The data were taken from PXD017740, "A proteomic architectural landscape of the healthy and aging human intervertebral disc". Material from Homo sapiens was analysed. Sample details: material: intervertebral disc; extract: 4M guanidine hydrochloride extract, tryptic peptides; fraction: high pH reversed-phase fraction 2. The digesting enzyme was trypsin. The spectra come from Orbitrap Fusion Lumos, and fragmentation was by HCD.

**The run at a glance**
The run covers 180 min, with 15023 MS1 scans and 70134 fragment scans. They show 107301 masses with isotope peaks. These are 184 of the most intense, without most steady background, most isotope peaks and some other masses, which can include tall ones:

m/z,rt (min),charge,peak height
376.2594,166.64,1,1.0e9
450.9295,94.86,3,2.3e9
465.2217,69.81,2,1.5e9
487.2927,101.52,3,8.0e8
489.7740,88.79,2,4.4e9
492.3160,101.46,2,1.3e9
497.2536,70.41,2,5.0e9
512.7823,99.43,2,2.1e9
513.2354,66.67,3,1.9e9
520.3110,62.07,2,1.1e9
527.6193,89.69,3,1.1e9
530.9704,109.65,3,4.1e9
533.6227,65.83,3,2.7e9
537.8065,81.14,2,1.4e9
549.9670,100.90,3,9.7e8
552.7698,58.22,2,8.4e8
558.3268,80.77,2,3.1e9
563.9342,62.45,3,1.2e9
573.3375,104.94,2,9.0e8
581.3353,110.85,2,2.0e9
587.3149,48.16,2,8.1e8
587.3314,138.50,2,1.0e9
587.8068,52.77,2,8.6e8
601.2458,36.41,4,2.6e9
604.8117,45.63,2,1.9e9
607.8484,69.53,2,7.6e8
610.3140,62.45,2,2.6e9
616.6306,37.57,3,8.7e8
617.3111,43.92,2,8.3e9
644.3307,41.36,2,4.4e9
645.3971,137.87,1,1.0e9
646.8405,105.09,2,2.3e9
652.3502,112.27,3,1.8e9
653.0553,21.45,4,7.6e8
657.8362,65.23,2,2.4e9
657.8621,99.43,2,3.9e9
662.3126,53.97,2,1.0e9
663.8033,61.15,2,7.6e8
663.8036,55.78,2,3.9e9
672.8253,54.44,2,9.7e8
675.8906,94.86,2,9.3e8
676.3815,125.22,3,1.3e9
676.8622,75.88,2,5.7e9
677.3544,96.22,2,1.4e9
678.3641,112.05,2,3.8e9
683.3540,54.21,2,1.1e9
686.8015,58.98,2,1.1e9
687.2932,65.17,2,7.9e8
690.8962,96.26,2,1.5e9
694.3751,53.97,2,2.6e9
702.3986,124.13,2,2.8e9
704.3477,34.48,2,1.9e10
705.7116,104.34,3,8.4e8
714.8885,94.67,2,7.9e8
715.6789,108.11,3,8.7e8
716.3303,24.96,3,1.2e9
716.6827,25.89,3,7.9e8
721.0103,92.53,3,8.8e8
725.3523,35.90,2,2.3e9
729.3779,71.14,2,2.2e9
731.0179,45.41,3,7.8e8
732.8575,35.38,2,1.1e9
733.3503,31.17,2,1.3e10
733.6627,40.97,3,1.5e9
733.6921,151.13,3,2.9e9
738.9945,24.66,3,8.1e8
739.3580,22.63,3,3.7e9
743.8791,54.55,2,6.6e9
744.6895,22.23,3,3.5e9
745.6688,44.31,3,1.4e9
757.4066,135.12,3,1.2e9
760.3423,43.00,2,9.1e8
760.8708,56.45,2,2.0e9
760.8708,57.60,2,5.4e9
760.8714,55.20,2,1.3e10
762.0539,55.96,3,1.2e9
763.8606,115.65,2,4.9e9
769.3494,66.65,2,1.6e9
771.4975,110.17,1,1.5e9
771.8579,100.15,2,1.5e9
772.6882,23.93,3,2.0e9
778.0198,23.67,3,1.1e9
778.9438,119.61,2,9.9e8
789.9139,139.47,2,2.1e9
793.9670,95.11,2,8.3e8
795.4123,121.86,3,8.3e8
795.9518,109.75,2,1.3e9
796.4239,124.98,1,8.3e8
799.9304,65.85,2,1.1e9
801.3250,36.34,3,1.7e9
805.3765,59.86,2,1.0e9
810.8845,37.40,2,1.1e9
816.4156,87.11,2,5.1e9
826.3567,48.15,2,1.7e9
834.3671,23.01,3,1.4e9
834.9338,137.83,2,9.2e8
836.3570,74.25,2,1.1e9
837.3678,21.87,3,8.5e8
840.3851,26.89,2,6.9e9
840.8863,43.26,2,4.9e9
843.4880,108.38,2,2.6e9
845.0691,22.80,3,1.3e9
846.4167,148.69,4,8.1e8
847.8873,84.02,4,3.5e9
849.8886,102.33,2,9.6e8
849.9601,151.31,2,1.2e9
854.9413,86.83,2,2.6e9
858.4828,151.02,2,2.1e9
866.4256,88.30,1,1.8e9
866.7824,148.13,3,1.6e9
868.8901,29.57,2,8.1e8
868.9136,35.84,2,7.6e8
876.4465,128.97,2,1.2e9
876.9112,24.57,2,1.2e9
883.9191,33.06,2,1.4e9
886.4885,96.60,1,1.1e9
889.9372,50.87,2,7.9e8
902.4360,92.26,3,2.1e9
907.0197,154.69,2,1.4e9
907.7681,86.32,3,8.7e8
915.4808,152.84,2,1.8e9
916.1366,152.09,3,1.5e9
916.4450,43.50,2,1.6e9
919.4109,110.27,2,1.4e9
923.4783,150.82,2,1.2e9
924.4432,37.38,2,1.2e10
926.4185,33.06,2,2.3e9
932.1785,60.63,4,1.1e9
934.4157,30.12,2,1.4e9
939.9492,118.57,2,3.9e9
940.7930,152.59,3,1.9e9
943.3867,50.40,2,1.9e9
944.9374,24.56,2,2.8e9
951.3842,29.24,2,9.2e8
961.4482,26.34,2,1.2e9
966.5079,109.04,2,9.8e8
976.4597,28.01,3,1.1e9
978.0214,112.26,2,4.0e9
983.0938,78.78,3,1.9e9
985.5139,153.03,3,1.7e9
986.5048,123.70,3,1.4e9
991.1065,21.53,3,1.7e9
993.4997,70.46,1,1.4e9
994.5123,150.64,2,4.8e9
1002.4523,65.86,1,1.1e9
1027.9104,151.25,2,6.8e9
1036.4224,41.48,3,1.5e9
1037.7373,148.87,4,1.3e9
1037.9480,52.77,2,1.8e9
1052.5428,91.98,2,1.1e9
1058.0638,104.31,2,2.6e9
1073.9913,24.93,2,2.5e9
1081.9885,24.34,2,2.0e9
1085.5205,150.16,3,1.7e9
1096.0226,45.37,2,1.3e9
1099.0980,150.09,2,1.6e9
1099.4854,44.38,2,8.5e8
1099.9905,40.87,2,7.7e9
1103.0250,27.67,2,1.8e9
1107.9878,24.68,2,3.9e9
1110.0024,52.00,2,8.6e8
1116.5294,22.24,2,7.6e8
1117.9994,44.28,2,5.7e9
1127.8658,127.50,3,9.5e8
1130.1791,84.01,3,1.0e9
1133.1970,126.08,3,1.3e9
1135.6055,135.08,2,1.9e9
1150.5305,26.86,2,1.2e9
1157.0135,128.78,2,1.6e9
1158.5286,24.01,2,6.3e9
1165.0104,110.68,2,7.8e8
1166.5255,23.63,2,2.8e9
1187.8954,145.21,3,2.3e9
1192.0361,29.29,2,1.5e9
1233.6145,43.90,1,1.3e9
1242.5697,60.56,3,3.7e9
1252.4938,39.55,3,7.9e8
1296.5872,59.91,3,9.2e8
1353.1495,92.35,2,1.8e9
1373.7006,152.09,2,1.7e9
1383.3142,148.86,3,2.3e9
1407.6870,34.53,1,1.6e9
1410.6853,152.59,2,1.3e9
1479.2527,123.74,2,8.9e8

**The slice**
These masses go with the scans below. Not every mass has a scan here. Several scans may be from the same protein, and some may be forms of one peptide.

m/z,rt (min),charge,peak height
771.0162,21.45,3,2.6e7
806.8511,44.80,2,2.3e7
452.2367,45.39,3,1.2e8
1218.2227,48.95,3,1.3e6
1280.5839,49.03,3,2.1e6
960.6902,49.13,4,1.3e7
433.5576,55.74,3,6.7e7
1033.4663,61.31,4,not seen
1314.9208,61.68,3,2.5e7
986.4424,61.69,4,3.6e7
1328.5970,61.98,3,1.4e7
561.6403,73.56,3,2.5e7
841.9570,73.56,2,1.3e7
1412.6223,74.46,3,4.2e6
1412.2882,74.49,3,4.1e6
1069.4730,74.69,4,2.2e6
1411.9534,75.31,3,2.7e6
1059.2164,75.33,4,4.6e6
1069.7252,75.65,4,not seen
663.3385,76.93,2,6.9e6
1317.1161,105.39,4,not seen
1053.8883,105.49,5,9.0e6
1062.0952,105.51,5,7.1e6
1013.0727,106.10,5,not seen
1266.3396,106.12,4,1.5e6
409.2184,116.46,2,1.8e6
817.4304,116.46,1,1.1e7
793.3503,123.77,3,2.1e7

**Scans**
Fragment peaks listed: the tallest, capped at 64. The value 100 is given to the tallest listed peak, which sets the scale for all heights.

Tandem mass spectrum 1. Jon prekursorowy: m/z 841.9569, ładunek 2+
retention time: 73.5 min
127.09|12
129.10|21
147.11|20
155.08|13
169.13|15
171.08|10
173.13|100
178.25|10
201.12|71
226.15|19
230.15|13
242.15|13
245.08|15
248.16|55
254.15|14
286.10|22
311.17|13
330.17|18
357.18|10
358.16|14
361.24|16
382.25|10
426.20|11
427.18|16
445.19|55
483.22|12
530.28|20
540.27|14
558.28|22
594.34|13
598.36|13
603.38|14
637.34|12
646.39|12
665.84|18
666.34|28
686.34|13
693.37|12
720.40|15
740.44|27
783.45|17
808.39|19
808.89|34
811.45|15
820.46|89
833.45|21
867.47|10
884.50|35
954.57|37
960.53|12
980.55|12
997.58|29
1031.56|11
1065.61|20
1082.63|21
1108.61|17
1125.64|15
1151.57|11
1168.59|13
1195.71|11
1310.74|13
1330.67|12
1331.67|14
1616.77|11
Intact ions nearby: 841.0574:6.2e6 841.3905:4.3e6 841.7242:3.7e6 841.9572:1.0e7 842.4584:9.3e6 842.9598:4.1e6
Call: SLEDLQLTHNK(+43.01)ITK
Certainty: 90%
Alternative assignments: none close
Protein: Lumican (LUM, P51884)
Ions assigned: y1-18 129.10 | y1 147.11 | a2 173.13 | b2 201.12 | y2-18 230.15 | int LQ 242.15 | int ED 245.08 | y2 248.16 | b3 330.17 | int DLQ 357.18 | int LED 358.16 | y3 361.24 | b4-18 427.18 | b4 445.19 | a5 530.28 | b5-18 540.27 | b5 558.28 | y5 646.39 | b6 686.34 | y6 783.45 | p-17(2+) 833.45 | y7-17 867.47 | y7 884.50 | y8-17 980.55 | y8 997.58 | y9-17 1108.61 | y9 1125.64 | b10 1151.57

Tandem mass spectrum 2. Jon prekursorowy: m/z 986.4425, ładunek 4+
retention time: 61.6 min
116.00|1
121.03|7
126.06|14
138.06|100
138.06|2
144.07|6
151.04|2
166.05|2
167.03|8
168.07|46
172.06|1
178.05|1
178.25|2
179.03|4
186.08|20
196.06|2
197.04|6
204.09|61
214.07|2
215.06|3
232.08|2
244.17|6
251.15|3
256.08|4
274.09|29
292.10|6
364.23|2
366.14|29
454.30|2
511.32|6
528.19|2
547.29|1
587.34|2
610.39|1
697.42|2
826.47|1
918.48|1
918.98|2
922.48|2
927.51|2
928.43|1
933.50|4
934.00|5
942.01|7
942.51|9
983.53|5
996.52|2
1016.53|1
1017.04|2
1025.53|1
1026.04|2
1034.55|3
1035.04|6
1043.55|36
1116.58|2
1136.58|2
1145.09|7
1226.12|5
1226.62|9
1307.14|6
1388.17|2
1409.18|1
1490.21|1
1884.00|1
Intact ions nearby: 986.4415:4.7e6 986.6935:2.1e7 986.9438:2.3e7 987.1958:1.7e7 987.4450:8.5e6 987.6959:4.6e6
Call: LHINHNN(+2059.73)LTESVGPLPK
Certainty: 90%
Alternative assignments: none close
Protein: Lumican (LUM, P51884)
Ions assigned: oxonium HexNAc fragment 138.06 | oxonium HexNAc fragment 144.07 | oxonium HexNAc-2H2O 168.07 | oxonium HexNAc-H2O 186.08 | oxonium HexNAc 204.09 | y2 244.17 | b2 251.15 | oxonium NeuAc-H2O 274.09 | oxonium NeuAc 292.10 | b3 364.23 | oxonium HexHexNAc 366.14 | y4 454.30 | y5 511.32 | oxonium Hex2HexNAc 528.19 | b15(3+) 547.29 | y6 610.39 | y7 697.42 | y8 826.47 | y9 927.51 | Y0(2+) 942.01 | Y0(2+)+i 942.51 | Y1(2+) 1043.55 | Y1+Fuc(2+) 1116.58 | Y2(2+) 1145.09 | Y3(2+) 1226.12 | Y3(2+)+i 1226.62 | Y4(2+) 1307.14 | Y5(2+) 1388.17

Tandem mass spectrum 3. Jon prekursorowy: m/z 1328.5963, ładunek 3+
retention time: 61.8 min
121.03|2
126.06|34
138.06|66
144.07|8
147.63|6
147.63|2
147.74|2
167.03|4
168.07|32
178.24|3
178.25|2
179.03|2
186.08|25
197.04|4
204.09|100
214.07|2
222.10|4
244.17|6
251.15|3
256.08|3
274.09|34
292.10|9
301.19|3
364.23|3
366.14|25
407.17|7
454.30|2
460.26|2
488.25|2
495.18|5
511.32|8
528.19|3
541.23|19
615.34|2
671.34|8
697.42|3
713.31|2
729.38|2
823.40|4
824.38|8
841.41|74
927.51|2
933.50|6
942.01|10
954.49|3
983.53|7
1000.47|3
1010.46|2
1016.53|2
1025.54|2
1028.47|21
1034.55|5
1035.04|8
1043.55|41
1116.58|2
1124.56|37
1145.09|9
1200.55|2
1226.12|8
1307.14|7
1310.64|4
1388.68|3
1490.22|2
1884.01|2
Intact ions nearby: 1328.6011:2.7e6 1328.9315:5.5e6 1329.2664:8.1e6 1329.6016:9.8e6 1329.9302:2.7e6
Call: LHINHNN(+2100.76)LTESVGPLPK
Certainty: 90%
Alternative assignments: none close
Protein: Lumican (LUM, P51884)
Ions assigned: oxonium HexNAc fragment 138.06 | oxonium HexNAc fragment 144.07 | oxonium HexNAc-2H2O 168.07 | oxonium HexNAc-H2O 186.08 | oxonium HexNAc 204.09 | y2 244.17 | b2 251.15 | oxonium NeuAc-H2O 274.09 | oxonium NeuAc 292.10 | b3 364.23 | oxonium HexHexNAc 366.14 | y4 454.30 | y5 511.32 | oxonium Hex2HexNAc 528.19 | b5 615.34 | y7 697.42 | b6 729.38 | y9 927.51 | Y0(2+) 942.01 | Y1(2+) 1043.55 | Y1+Fuc(2+) 1116.58 | Y2(2+) 1145.09 | Y3(2+) 1226.12 | Y4(2+) 1307.14

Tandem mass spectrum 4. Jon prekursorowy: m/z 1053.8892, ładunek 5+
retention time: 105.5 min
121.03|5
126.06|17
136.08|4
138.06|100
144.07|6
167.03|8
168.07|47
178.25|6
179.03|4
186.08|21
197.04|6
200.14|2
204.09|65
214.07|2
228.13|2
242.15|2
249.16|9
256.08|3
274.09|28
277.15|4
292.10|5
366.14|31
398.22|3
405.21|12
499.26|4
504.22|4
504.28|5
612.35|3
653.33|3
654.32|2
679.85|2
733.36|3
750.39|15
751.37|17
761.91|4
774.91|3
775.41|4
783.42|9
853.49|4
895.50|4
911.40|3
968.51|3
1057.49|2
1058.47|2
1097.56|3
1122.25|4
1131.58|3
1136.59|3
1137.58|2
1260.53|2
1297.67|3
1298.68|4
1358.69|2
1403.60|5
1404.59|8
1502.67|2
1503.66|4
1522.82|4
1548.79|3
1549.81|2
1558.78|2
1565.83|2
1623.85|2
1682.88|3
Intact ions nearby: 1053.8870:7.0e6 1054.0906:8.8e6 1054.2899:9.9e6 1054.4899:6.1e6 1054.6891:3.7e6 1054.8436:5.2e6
Call: no peptide assigned

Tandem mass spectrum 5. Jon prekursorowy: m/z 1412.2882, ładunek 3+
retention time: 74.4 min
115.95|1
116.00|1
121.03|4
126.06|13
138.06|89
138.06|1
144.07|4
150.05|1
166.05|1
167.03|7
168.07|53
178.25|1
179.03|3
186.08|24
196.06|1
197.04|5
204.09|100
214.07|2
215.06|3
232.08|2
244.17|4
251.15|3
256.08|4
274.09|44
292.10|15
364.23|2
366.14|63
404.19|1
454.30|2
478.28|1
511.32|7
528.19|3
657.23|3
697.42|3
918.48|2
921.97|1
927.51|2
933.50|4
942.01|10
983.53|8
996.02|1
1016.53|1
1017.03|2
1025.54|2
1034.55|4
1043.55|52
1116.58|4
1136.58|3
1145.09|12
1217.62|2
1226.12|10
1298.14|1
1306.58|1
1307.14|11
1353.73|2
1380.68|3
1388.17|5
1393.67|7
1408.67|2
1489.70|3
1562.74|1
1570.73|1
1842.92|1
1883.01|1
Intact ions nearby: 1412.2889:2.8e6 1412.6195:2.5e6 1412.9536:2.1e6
Call: LHINHNN(+2350.83)LTESVGPLPK via the M+1 peak
Certainty: 90%
Alternative assignments: none close
Protein: Lumican (LUM, P51884)
Ions assigned: oxonium HexNAc fragment 138.06 | oxonium HexNAc fragment 144.07 | oxonium HexNAc-2H2O 168.07 | oxonium HexNAc-H2O 186.08 | oxonium HexNAc 204.09 | y2 244.17 | b2 251.15 | oxonium NeuAc-H2O 274.09 | oxonium NeuAc 292.10 | b3 364.23 | oxonium HexHexNAc 366.14 | y4 454.30 | b4 478.28 | y5 511.32 | oxonium Hex2HexNAc 528.19 | oxonium HexHexNAcNeuAc 657.23 | y7 697.42 | y9 927.51 | Y0(2+) 942.01 | Y1(2+) 1043.55 | Y1+Fuc(2+) 1116.58 | Y2(2+) 1145.09 | Y3(2+) 1226.12 | Y4(2+) 1307.14 | Y5(2+) 1388.17 | Y0 1883.01

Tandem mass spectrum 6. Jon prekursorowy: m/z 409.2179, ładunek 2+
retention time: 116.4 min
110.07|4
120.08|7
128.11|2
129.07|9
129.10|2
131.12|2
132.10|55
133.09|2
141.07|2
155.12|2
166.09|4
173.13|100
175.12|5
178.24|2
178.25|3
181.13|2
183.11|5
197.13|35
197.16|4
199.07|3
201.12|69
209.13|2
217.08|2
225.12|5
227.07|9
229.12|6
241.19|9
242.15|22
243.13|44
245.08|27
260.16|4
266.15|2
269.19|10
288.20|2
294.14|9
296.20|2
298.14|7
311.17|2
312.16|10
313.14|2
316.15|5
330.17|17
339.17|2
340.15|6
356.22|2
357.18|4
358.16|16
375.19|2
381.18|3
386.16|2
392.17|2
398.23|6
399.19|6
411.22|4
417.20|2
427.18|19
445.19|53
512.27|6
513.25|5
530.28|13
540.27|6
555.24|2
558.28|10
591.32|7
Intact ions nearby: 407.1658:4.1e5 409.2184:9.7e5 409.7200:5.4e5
Against scan 1, this peptide measures about 865.48 Da lighter. The peaks in common include that scan's b2, b3, b4 and b5. Shifted by that mass: scan 1's y8 to 132.10 (y1 here), y9 to 260.16 (y2 here).
Call: SLEDLQL
Certainty: 98%
Alternative assignments: none close
Protein: Lumican (LUM, P51884)
Ions assigned: y1 132.10 | a2 173.13 | b2-18 183.11 | b2 201.12 | int ED-28 217.08 | int ED-18 227.07 | int DL 229.12 | y2-18 242.15 | y2-17 243.13 | int ED 245.08 | y2 260.16 | b3-18 312.16 | b3 330.17 | int LED-18 340.15 | y3-17 356.22 | int DLQ 357.18 | int LED 358.16 | a4 417.20 | b4-18 427.18 | b4 445.19 | a5 530.28 | b5-18 540.27 | b5 558.28

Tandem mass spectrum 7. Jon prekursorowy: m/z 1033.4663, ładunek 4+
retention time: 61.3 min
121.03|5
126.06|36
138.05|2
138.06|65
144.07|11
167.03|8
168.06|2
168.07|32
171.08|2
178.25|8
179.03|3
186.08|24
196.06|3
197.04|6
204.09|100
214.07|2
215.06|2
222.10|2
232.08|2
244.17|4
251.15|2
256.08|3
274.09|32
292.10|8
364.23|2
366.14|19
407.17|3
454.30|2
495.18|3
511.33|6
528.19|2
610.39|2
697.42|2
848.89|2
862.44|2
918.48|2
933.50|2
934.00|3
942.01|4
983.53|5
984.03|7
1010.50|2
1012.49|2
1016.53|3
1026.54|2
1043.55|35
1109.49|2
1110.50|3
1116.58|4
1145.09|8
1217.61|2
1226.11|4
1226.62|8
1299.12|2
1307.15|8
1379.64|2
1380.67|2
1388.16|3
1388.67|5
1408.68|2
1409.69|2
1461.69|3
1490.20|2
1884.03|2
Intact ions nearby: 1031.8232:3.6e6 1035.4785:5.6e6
Call: LHINHNNLTESVGPLPK carrying about 2247 Da of N-glycan of unsettled composition, taking the precursor as the M+1 isotope peak
Certainty: 90%
Alternative assignments: none close
Protein: Lumican (LUM, P51884)
Ions assigned: oxonium HexNAc fragment 138.06 | oxonium HexNAc fragment 144.07 | oxonium HexNAc-2H2O 168.07 | oxonium HexNAc-H2O 186.08 | oxonium HexNAc 204.09 | y2 244.17 | b2 251.15 | oxonium NeuAc-H2O 274.09 | oxonium NeuAc 292.10 | b3 364.23 | oxonium HexHexNAc 366.14 | y4 454.30 | y5 511.33 | oxonium Hex2HexNAc 528.19 | y6 610.39 | y7 697.42 | Y0(2+) 942.01 | Y1(2+) 1043.55 | Y1+Fuc(2+) 1116.58 | Y2(2+) 1145.09 | Y3(2+) 1226.11 | Y3(2+)+i 1226.62 | Y4(2+) 1307.15 | Y5(2+) 1388.16 | Y5(2+)+i 1388.67

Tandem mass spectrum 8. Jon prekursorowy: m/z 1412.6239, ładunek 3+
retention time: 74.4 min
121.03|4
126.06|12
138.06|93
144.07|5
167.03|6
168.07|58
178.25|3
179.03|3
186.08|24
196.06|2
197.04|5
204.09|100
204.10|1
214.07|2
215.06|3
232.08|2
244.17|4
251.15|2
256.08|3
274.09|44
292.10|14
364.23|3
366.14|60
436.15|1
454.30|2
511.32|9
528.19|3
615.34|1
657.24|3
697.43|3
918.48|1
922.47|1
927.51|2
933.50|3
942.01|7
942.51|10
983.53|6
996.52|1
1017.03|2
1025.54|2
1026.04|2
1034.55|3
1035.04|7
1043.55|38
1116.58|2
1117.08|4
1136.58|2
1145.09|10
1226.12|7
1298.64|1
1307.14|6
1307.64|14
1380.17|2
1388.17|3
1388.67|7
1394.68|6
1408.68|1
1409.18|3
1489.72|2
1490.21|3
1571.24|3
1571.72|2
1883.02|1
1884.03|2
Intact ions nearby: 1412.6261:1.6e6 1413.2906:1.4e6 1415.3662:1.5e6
Call: LHINHNN(+2350.83)LTESVGPLPK via the M+2 peak
Certainty: 90%
Alternative assignments: none close
Protein: Lumican (LUM, P51884)
Ions assigned: oxonium HexNAc fragment 138.06 | oxonium HexNAc fragment 144.07 | oxonium HexNAc-2H2O 168.07 | oxonium HexNAc-H2O 186.08 | oxonium HexNAc 204.09 | y2 244.17 | b2 251.15 | oxonium NeuAc-H2O 274.09 | oxonium NeuAc 292.10 | b3 364.23 | oxonium HexHexNAc 366.14 | y4 454.30 | y5 511.32 | oxonium Hex2HexNAc 528.19 | b5 615.34 | oxonium HexHexNAcNeuAc 657.24 | y7 697.43 | y9 927.51 | Y0(2+) 942.01 | Y0(2+)+i 942.51 | Y1(2+) 1043.55 | Y1+Fuc(2+) 1116.58 | Y1+Fuc(2+)+i 1117.08 | Y2(2+) 1145.09 | Y3(2+) 1226.12 | Y4(2+) 1307.14 | Y4(2+)+i 1307.64 | Y5(2+) 1388.17 | Y5(2+)+i 1388.67 | Y0 1883.02 | Y0+i 1884.03

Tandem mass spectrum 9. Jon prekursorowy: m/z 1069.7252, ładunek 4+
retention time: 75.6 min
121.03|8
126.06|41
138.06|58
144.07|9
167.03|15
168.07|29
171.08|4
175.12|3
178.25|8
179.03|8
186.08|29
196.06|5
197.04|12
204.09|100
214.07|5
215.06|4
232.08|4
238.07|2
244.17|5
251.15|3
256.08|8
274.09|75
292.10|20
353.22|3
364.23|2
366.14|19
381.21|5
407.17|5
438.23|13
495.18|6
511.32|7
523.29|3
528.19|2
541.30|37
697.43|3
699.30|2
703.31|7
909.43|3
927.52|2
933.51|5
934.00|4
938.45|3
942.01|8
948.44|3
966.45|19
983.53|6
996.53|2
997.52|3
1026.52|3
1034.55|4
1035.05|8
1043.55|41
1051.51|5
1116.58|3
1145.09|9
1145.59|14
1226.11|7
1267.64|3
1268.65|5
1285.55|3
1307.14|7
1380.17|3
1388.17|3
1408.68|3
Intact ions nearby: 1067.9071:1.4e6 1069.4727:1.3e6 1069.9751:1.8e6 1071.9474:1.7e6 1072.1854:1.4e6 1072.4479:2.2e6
Call: LHINHNN(+2391.86)LTESVGPLPK via the M+1 peak
Certainty: 90%
Alternative assignments: none close
Protein: Lumican (LUM, P51884)
Ions assigned: oxonium HexNAc fragment 138.06 | oxonium HexNAc fragment 144.07 | oxonium HexNAc-2H2O 168.07 | oxonium HexNAc-H2O 186.08 | oxonium HexNAc 204.09 | y2 244.17 | b2 251.15 | oxonium NeuAc-H2O 274.09 | oxonium NeuAc 292.10 | b3 364.23 | oxonium HexHexNAc 366.14 | y5 511.32 | oxonium Hex2HexNAc 528.19 | y7 697.43 | y9 927.52 | Y0(2+) 942.01 | Y1(2+) 1043.55 | Y1+Fuc(2+) 1116.58 | Y2(2+) 1145.09 | Y2(2+)+i 1145.59 | Y3(2+) 1226.11 | Y4(2+) 1307.14 | Y5(2+) 1388.17

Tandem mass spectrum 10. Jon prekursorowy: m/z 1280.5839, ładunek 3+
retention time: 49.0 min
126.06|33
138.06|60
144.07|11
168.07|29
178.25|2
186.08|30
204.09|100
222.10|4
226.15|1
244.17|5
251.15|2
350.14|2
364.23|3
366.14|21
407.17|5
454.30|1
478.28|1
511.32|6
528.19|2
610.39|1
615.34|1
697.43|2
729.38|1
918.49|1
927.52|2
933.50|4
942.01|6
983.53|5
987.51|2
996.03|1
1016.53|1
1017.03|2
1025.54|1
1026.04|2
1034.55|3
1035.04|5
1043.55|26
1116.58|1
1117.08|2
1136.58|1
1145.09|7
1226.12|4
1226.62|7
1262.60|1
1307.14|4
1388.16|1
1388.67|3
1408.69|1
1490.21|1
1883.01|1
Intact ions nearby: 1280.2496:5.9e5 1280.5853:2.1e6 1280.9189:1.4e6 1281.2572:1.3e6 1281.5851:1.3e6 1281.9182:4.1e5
Call: LHINHNNLTESVGPLPK with an N-glycan of about 1956 Da, composition not settled, taking the precursor as the M+1 isotope peak
Certainty: 90%
Alternative assignments: none close
Protein: Lumican (LUM, P51884)
Ions assigned: oxonium HexNAc fragment 138.06 | oxonium HexNAc fragment 144.07 | oxonium HexNAc-2H2O 168.07 | oxonium HexNAc-H2O 186.08 | oxonium HexNAc 204.09 | y2-18 226.15 | y2 244.17 | b2 251.15 | b3 364.23 | oxonium HexHexNAc 366.14 | y4 454.30 | b4 478.28 | y5 511.32 | oxonium Hex2HexNAc 528.19 | y6 610.39 | b5 615.34 | y7 697.43 | b6 729.38 | y9 927.52 | Y0(2+) 942.01 | Y1(2+) 1043.55 | Y1+Fuc(2+) 1116.58 | Y1+Fuc(2+)+i 1117.08 | Y2(2+) 1145.09 | Y3(2+) 1226.12 | Y3(2+)+i 1226.62 | Y4(2+) 1307.14 | Y5(2+) 1388.16 | Y5(2+)+i 1388.67 | Y0 1883.01

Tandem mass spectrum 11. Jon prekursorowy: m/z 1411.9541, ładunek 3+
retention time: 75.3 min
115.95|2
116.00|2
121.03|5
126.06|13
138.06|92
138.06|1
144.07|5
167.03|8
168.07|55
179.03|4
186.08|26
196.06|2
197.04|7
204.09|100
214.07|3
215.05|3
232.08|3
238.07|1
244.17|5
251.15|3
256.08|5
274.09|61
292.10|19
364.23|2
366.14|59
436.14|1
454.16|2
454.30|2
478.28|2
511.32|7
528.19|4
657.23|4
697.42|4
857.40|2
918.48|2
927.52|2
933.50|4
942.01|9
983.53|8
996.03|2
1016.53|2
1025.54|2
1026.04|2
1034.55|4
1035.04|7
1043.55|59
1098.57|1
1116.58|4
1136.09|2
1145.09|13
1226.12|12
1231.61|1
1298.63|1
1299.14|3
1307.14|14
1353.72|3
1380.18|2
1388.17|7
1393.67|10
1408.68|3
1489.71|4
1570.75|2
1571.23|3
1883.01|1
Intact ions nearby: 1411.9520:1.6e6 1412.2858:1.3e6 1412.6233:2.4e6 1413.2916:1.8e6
Call: LHINHNN(+2350.83)LTESVGPLPK
Certainty: 90%
Alternative assignments: none close
Protein: Lumican (LUM, P51884)
Ions assigned: oxonium HexNAc fragment 138.06 | oxonium HexNAc fragment 144.07 | oxonium HexNAc-2H2O 168.07 | oxonium HexNAc-H2O 186.08 | oxonium HexNAc 204.09 | y2 244.17 | b2 251.15 | oxonium NeuAc-H2O 274.09 | oxonium NeuAc 292.10 | b3 364.23 | oxonium HexHexNAc 366.14 | y4 454.30 | b4 478.28 | y5 511.32 | oxonium Hex2HexNAc 528.19 | oxonium HexHexNAcNeuAc 657.23 | y7 697.42 | y9 927.52 | Y0(2+) 942.01 | Y1(2+) 1043.55 | Y1+Fuc(2+) 1116.58 | Y2(2+) 1145.09 | Y3(2+) 1226.12 | Y4(2+) 1307.14 | Y5(2+) 1388.17 | Y0 1883.01

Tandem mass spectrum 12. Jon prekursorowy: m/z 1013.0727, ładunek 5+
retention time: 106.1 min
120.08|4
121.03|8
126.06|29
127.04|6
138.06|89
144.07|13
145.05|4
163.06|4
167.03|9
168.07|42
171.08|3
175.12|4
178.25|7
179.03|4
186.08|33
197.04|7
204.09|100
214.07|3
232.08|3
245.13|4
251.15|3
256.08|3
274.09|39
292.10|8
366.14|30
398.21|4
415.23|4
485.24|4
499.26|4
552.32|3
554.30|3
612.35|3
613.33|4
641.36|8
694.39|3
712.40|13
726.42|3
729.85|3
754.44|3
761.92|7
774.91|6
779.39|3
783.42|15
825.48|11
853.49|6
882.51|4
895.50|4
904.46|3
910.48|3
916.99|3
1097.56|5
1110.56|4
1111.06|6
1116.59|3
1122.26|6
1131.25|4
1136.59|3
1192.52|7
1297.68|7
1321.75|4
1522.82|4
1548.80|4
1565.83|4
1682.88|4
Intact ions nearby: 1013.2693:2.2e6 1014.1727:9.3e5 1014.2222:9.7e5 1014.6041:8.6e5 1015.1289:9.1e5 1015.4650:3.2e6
Call: no reliable match

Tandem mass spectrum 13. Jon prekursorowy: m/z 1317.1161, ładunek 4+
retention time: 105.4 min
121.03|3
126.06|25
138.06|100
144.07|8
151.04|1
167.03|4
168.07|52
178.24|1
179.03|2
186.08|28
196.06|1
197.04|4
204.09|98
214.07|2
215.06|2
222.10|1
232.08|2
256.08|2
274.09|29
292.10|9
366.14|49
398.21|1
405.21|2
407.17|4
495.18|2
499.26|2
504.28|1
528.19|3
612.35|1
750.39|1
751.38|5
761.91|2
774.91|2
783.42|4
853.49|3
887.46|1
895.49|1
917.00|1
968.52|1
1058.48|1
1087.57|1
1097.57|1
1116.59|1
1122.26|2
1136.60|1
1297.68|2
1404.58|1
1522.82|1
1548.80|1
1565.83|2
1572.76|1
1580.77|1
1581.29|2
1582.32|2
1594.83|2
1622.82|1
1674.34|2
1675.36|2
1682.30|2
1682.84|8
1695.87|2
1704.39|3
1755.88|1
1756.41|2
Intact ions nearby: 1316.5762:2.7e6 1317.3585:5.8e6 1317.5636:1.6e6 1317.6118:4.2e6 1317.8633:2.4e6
Call: unknown

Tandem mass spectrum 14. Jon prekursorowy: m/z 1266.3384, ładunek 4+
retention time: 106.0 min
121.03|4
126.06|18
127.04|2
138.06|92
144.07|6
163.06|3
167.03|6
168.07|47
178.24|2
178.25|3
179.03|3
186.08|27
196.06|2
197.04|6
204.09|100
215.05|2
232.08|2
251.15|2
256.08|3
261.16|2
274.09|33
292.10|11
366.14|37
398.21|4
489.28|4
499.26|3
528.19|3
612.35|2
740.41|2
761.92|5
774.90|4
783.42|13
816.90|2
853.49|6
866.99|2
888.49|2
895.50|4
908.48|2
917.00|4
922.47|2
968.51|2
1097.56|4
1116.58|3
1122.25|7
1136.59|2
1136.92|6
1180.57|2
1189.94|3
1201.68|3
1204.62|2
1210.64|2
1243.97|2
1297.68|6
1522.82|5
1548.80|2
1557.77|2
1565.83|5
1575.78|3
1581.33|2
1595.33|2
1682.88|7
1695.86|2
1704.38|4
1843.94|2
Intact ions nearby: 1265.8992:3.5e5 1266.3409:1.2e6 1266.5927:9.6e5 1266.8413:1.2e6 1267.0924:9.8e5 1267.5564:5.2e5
Call: LHINHNNLTESVGPLPKSLEDLQLTHNK, glycosylated (about 1899 Da of glycan, composition uncertain), taking the precursor as the M+2 isotope peak
Certainty: 90%
Alternative assignments: none close
Protein: Lumican (LUM, P51884)
Ions assigned: oxonium HexNAc fragment 138.06 | oxonium HexNAc fragment 144.07 | oxonium HexNAc-2H2O 168.07 | oxonium HexNAc-H2O 186.08 | oxonium HexNAc 204.09 | b2 251.15 | y2 261.16 | oxonium HexHexNAc 366.14 | y3 398.21 | y4 499.26 | oxonium Hex2HexNAc 528.19 | y5 612.35 | y6 740.41 | y13(2+) 761.92 | y7 853.49 | y15(2+) 866.99 | b24(3+) 888.49 | y16(2+) 895.50 | y8 968.51 | y9 1097.56 | Y1(3+) 1122.25 | Y2(3+) 1189.94 | y10 1210.64 | Y3(3+) 1243.97 | y11 1297.68 | y13 1522.82 | Y0(2+) 1581.33 | Y1(2+) 1682.88

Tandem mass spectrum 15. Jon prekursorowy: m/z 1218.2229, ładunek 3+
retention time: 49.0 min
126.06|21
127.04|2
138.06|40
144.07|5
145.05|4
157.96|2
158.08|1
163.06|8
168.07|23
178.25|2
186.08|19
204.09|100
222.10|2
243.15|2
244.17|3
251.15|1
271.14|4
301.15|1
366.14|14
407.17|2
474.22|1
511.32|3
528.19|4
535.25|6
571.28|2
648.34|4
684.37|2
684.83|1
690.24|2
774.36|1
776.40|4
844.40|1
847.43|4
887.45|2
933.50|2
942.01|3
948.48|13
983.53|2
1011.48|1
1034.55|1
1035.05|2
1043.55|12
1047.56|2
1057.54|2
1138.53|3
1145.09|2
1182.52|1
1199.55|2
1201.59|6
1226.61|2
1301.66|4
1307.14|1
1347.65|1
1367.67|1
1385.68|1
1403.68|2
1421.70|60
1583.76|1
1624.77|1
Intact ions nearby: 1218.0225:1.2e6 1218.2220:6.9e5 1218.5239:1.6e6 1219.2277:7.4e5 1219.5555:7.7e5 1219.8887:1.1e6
Call: LHINHNNLTESVGPLPK carrying about 1769 Da of N-glycan of unsettled composition, taking the precursor as the M+1 isotope peak
Certainty: 90%
Alternative assignments: none close
Protein: Lumican (LUM, P51884)
Ions assigned: oxonium HexNAc fragment 138.06 | oxonium HexNAc fragment 144.07 | oxonium HexNAc-2H2O 168.07 | oxonium HexNAc-H2O 186.08 | oxonium HexNAc 204.09 | y2 244.17 | b2 251.15 | oxonium HexHexNAc 366.14 | y5 511.32 | oxonium Hex2HexNAc 528.19 | Y0(2+) 942.01 | Y1(2+) 1043.55 | b9 1057.54 | Y2(2+) 1145.09 | Y4(2+) 1307.14

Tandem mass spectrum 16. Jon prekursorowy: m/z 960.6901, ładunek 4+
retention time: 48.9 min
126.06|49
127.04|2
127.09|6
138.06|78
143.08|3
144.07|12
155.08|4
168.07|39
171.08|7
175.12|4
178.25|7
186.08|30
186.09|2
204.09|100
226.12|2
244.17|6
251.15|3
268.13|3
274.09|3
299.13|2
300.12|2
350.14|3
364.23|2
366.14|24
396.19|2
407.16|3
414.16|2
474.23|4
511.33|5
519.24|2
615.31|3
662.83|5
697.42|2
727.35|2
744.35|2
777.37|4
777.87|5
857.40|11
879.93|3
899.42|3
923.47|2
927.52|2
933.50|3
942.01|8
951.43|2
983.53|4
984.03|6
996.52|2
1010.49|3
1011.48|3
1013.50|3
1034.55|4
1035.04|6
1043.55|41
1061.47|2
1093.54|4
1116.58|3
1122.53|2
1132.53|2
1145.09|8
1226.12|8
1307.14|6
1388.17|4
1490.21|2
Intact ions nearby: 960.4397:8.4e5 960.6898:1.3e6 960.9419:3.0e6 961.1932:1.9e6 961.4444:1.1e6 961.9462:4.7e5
Call: LHINHNNLTESVGPLPK plus an N-glycan near 1956 Da; its composition is open, taking the precursor as the M+1 isotope peak
Certainty: 90%
Alternative assignments: none close
Protein: Lumican (LUM, P51884)
Ions assigned: int GP-28 127.09 | oxonium HexNAc fragment 138.06 | oxonium HexNAc fragment 144.07 | int GP 155.08 | oxonium HexNAc-2H2O 168.07 | oxonium HexNAc-H2O 186.08 | oxonium HexNAc 204.09 | y2 244.17 | b2 251.15 | b3 364.23 | oxonium HexHexNAc 366.14 | y5 511.33 | y7 697.42 | y9 927.52 | Y0(2+) 942.01 | Y1(2+) 1043.55 | Y1+Fuc(2+) 1116.58 | Y2(2+) 1145.09 | Y3(2+) 1226.12 | Y4(2+) 1307.14 | Y5(2+) 1388.17

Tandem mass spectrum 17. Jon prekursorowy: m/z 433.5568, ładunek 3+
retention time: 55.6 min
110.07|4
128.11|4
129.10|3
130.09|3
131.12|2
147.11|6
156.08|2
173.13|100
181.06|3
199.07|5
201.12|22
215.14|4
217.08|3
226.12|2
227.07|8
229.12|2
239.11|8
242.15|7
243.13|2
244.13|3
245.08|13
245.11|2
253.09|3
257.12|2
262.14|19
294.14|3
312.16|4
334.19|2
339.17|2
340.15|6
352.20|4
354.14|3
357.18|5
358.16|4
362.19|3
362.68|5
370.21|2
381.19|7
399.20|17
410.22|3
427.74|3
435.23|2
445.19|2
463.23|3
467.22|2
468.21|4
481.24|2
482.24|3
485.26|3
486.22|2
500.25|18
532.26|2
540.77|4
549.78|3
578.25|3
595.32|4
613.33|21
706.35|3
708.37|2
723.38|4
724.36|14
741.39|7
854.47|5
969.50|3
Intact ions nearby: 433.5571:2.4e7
Against scan 6, this peptide measures about 481.23 Da heavier. Recurring here: that scan's b2 and b4. Moved by the same mass: scan 6's y1 to 613.33 (y5 here), y2 to 741.39 (y6 here).
Call: SLEDLQLTHN(+0.98)K
Certainty: 99%
Alternative assignments: none close
Protein: Lumican (LUM, P51884)
Ions assigned: immonium H 110.07 | y1-18 129.10 | y1-17 130.09 | y1 147.11 | a2 173.13 | b2 201.12 | int LT 215.14 | int ED-28 217.08 | int ED-18 227.07 | int DL 229.12 | int TH 239.11 | int LQ 242.15 | int LE 243.13 | y2-18 244.13 | int ED 245.08 | y2-17 245.11 | int HN(+0.98) 253.09 | y2 262.14 | b3-18 312.16 | int LTH-18 334.19 | int LED-18 340.15 | int LTH 352.20 | int THN(+0.98) 354.14 | int DLQ 357.18 | int LED 358.16 | y6-18(2+) 362.19 | y6-17(2+) 362.68 | y3-18 381.19 | y3 399.20 | y7(2+) 427.74 | b4 445.19 | int LTHN(+0.98) 467.22 | y4-18 482.24 | y8(2+) 485.26 | int EDLQ 486.22 | y4 500.25 | y9-18(2+) 540.77 | y9(2+) 549.78 | y5-18 595.32 | y5 613.33 | y6-18 723.38 | y6-17 724.36 | y6 741.39 | y7 854.47 | y8 969.50

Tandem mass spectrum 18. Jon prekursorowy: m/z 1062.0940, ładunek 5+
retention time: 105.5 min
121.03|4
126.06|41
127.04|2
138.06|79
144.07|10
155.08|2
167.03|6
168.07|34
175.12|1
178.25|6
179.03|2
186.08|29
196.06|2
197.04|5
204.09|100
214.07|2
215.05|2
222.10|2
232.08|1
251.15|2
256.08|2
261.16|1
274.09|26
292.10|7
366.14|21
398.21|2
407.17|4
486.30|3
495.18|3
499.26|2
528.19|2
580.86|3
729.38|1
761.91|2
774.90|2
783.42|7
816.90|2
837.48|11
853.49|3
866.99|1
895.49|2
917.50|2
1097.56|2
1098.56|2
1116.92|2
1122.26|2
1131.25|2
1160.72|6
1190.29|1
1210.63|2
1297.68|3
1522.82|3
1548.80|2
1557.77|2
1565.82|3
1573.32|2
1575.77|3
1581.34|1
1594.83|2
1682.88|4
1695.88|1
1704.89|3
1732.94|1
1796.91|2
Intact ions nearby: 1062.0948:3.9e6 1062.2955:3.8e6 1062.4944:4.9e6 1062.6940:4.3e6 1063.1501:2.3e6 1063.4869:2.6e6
Call: LHINHNNLTESVGPLPKSLEDLQLTHNK carrying about 2143 Da of N-glycan of unsettled composition, taking the precursor as the M+2 isotope peak
Certainty: 90%
Alternative assignments: none close
Protein: Lumican (LUM, P51884)
Ions assigned: oxonium HexNAc fragment 138.06 | oxonium HexNAc fragment 144.07 | int GP 155.08 | oxonium HexNAc-2H2O 168.07 | oxonium HexNAc-H2O 186.08 | oxonium HexNAc 204.09 | b2 251.15 | y2 261.16 | oxonium HexHexNAc 366.14 | y3 398.21 | y4 499.26 | oxonium Hex2HexNAc 528.19 | b6 729.38 | y13(2+) 761.91 | y7 853.49 | y15(2+) 866.99 | y16(2+) 895.49 | y9 1097.56 | y9+i 1098.56 | Y1(3+) 1122.26 | y11 1297.68 | y13 1522.82 | Y0(2+) 1581.34 | Y1(2+) 1682.88 | y15 1732.94

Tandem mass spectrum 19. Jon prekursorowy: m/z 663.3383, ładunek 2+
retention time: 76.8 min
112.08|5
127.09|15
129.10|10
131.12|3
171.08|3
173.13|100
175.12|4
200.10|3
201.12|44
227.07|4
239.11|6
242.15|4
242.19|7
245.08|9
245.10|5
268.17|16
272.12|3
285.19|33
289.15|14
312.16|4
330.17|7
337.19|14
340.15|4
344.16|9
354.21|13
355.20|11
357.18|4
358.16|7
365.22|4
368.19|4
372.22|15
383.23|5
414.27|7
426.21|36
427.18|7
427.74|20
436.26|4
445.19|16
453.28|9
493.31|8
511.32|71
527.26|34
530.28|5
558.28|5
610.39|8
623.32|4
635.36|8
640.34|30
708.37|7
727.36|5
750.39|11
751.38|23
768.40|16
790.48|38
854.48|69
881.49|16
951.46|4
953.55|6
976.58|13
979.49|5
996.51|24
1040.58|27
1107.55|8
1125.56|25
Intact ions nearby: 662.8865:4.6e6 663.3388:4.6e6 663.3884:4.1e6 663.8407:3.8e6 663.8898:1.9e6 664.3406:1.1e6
Call: not identified

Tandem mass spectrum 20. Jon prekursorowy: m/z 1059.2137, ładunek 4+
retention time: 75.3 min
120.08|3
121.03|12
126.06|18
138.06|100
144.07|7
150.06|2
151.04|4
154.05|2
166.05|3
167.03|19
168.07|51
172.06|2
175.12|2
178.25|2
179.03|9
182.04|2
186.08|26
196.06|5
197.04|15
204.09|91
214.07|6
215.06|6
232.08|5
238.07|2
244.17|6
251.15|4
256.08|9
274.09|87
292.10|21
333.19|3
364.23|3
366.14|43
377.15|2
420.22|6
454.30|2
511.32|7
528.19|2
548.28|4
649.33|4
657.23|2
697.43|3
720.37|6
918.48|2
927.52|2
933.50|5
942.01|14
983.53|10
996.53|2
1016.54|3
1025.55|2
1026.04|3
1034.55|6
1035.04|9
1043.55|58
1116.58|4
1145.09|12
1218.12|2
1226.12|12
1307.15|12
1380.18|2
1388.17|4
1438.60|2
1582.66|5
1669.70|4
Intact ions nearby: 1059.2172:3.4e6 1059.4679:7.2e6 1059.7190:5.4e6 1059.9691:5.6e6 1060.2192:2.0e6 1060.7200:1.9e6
Call: LHINHNN(+2350.83)LTESVGPLPK
Certainty: 90%
Alternative assignments: none close
Protein: Lumican (LUM, P51884)
Ions assigned: oxonium HexNAc fragment 138.06 | oxonium HexNAc fragment 144.07 | oxonium HexNAc-2H2O 168.07 | oxonium HexNAc-H2O 186.08 | oxonium HexNAc 204.09 | y2 244.17 | b2 251.15 | oxonium NeuAc-H2O 274.09 | oxonium NeuAc 292.10 | b3 364.23 | oxonium HexHexNAc 366.14 | y4 454.30 | y5 511.32 | oxonium Hex2HexNAc 528.19 | oxonium HexHexNAcNeuAc 657.23 | y7 697.43 | y9 927.52 | Y0(2+) 942.01 | Y1(2+) 1043.55 | Y1+Fuc(2+) 1116.58 | Y2(2+) 1145.09 | Y2+Fuc(2+) 1218.12 | Y3(2+) 1226.12 | Y4(2+) 1307.15 | Y5(2+) 1388.17

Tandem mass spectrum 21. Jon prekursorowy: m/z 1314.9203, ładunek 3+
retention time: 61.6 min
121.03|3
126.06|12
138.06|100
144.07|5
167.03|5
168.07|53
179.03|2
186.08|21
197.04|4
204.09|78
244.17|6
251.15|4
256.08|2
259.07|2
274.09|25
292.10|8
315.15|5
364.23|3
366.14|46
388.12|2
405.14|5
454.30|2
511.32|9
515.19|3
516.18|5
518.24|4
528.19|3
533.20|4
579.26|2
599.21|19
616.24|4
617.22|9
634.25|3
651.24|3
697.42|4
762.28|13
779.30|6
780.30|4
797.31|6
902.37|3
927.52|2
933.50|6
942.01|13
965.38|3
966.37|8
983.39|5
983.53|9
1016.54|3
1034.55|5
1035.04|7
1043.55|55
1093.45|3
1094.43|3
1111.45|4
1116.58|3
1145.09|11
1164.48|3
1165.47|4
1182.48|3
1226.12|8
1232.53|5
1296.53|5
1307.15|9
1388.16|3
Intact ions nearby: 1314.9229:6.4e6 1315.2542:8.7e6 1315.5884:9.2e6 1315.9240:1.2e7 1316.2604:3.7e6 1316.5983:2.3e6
Call: LHINHNN(+2059.73)LTESVGPLPK
Certainty: 90%
Alternative assignments: none close
Protein: Lumican (LUM, P51884)
Ions assigned: oxonium HexNAc fragment 138.06 | oxonium HexNAc fragment 144.07 | oxonium HexNAc-2H2O 168.07 | oxonium HexNAc-H2O 186.08 | oxonium HexNAc 204.09 | y2 244.17 | b2 251.15 | oxonium NeuAc-H2O 274.09 | oxonium NeuAc 292.10 | b3 364.23 | oxonium HexHexNAc 366.14 | y4 454.30 | y5 511.32 | oxonium Hex2HexNAc 528.19 | y7 697.42 | y9 927.52 | Y0(2+) 942.01 | Y1(2+) 1043.55 | Y1+Fuc(2+) 1116.58 | Y2(2+) 1145.09 | Y3(2+) 1226.12 | Y4(2+) 1307.15 | Y5(2+) 1388.16

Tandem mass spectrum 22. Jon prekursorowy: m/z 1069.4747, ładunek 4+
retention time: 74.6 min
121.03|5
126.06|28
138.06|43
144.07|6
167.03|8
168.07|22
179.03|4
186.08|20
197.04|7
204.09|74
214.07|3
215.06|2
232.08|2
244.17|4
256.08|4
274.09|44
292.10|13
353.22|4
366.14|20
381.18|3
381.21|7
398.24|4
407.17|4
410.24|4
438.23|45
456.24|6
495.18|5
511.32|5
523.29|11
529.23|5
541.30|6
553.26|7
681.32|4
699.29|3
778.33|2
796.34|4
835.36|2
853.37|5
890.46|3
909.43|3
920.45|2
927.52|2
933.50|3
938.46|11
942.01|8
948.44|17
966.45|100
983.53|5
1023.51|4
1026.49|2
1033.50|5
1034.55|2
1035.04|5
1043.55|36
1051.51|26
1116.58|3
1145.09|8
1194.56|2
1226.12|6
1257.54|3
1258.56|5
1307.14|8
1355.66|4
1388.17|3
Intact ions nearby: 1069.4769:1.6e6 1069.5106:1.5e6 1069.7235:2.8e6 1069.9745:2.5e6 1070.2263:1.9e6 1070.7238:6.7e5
Call: unidentified

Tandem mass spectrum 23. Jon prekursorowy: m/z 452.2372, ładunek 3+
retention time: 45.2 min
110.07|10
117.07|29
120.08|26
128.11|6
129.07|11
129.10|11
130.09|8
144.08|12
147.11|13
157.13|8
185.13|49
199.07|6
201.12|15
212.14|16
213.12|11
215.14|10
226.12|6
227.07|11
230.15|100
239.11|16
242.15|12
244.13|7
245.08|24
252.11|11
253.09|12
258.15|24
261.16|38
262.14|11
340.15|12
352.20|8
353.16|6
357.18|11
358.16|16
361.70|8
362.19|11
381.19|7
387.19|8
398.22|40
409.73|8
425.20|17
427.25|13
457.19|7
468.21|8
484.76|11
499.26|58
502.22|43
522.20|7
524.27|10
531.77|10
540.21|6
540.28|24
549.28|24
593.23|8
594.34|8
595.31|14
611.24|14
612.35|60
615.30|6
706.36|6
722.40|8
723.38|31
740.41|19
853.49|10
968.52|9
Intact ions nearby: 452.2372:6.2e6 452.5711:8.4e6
Call: (+57.02)-SLEDLQLTHNK
Certainty: 75%
Alternative assignments: none close
Protein: Lumican (LUM, P51884), if the peptide is right
Ions assigned: immonium H 110.07 | a1 117.07 | y1-18 129.10 | y1-17 130.09 | y1 147.11 | int LT 215.14 | int ED-18 227.07 | a2 230.15 | int TH 239.11 | int LQ 242.15 | y2-17 244.13 | int ED 245.08 | int HN 252.11 | b2 258.15 | y2 261.16 | int LED-18 340.15 | int LTH 352.20 | int THN 353.16 | int DLQ 357.18 | int LED 358.16 | y6-18(2+) 361.70 | y6-17(2+) 362.19 | y3-17 381.19 | b3 387.19 | y3 398.22 | y7(2+) 427.25 | y8(2+) 484.76 | y4 499.26 | b4 502.22 | y9-18(2+) 540.28 | y9(2+) 549.28 | y5-18 594.34 | y5 612.35 | b5 615.30 | y6-18 722.40 | y6-17 723.38 | y6 740.41 | y7 853.49 | y8 968.52

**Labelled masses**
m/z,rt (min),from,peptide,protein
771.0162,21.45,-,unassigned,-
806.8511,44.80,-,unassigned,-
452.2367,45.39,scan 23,(+57.02)-SLEDLQLTHNK (uncertain),"LUM, if the peptide is right"
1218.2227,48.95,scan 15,"LHINHNNLTESVGPLPK carrying about 1769 Da of N-glycan of unsettled composition, taking the precursor as the M+1 isotope peak",LUM
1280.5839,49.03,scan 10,"LHINHNNLTESVGPLPK carrying about 1956 Da of N-glycan of unsettled composition, taking the precursor as the M+1 isotope peak",LUM
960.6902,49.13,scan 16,"LHINHNNLTESVGPLPK carrying about 1956 Da of N-glycan of unsettled composition, taking the precursor as the M+1 isotope peak",LUM
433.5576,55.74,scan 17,SLEDLQLTHN(+0.98)K,LUM
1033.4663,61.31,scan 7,"LHINHNNLTESVGPLPK carrying about 2247 Da of N-glycan of unsettled composition, taking the precursor as the M+1 isotope peak",LUM
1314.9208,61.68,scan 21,LHINHNN(+2059.73)LTESVGPLPK,LUM
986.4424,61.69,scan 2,LHINHNN(+2059.73)LTESVGPLPK,LUM
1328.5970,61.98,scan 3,LHINHNN(+2100.76)LTESVGPLPK,LUM
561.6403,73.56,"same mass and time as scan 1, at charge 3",SLEDLQLTHNK(+43.01)ITK,LUM
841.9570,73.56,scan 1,SLEDLQLTHNK(+43.01)ITK,LUM
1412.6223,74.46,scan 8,LHINHNN(+2350.83)LTESVGPLPK via the M+2 peak,LUM
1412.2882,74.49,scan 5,LHINHNN(+2350.83)LTESVGPLPK via the M+1 peak,LUM
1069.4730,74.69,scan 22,unassigned,-
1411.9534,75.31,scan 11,LHINHNN(+2350.83)LTESVGPLPK,LUM
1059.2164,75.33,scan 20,LHINHNN(+2350.83)LTESVGPLPK,LUM
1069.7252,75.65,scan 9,LHINHNN(+2391.86)LTESVGPLPK via the M+1 peak,LUM
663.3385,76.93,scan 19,unassigned,-
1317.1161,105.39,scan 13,unassigned,-
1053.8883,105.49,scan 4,unassigned,-
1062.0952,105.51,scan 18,"LHINHNNLTESVGPLPKSLEDLQLTHNK plus an N-glycan near 2143 Da; its composition is open, taking the precursor as the M+2 isotope peak",LUM
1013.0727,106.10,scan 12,unassigned,-
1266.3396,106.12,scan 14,"LHINHNNLTESVGPLPKSLEDLQLTHNK, glycosylated (about 1899 Da of glycan, composition uncertain), taking the precursor as the M+2 isotope peak",LUM
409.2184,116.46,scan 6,SLEDLQL,LUM
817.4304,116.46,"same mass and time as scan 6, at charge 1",SLEDLQL,LUM
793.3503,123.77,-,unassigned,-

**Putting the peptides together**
- Scans 1, 2, 3, 5, 6, 7, 8, 9, 10, 11, 14, 15, 16, 17, 18, 20 and 21: 5 peptides of Lumican (LUM, P51884). These scans cover residues 121-151 of its 338 residues. Scan 23 may belong here too.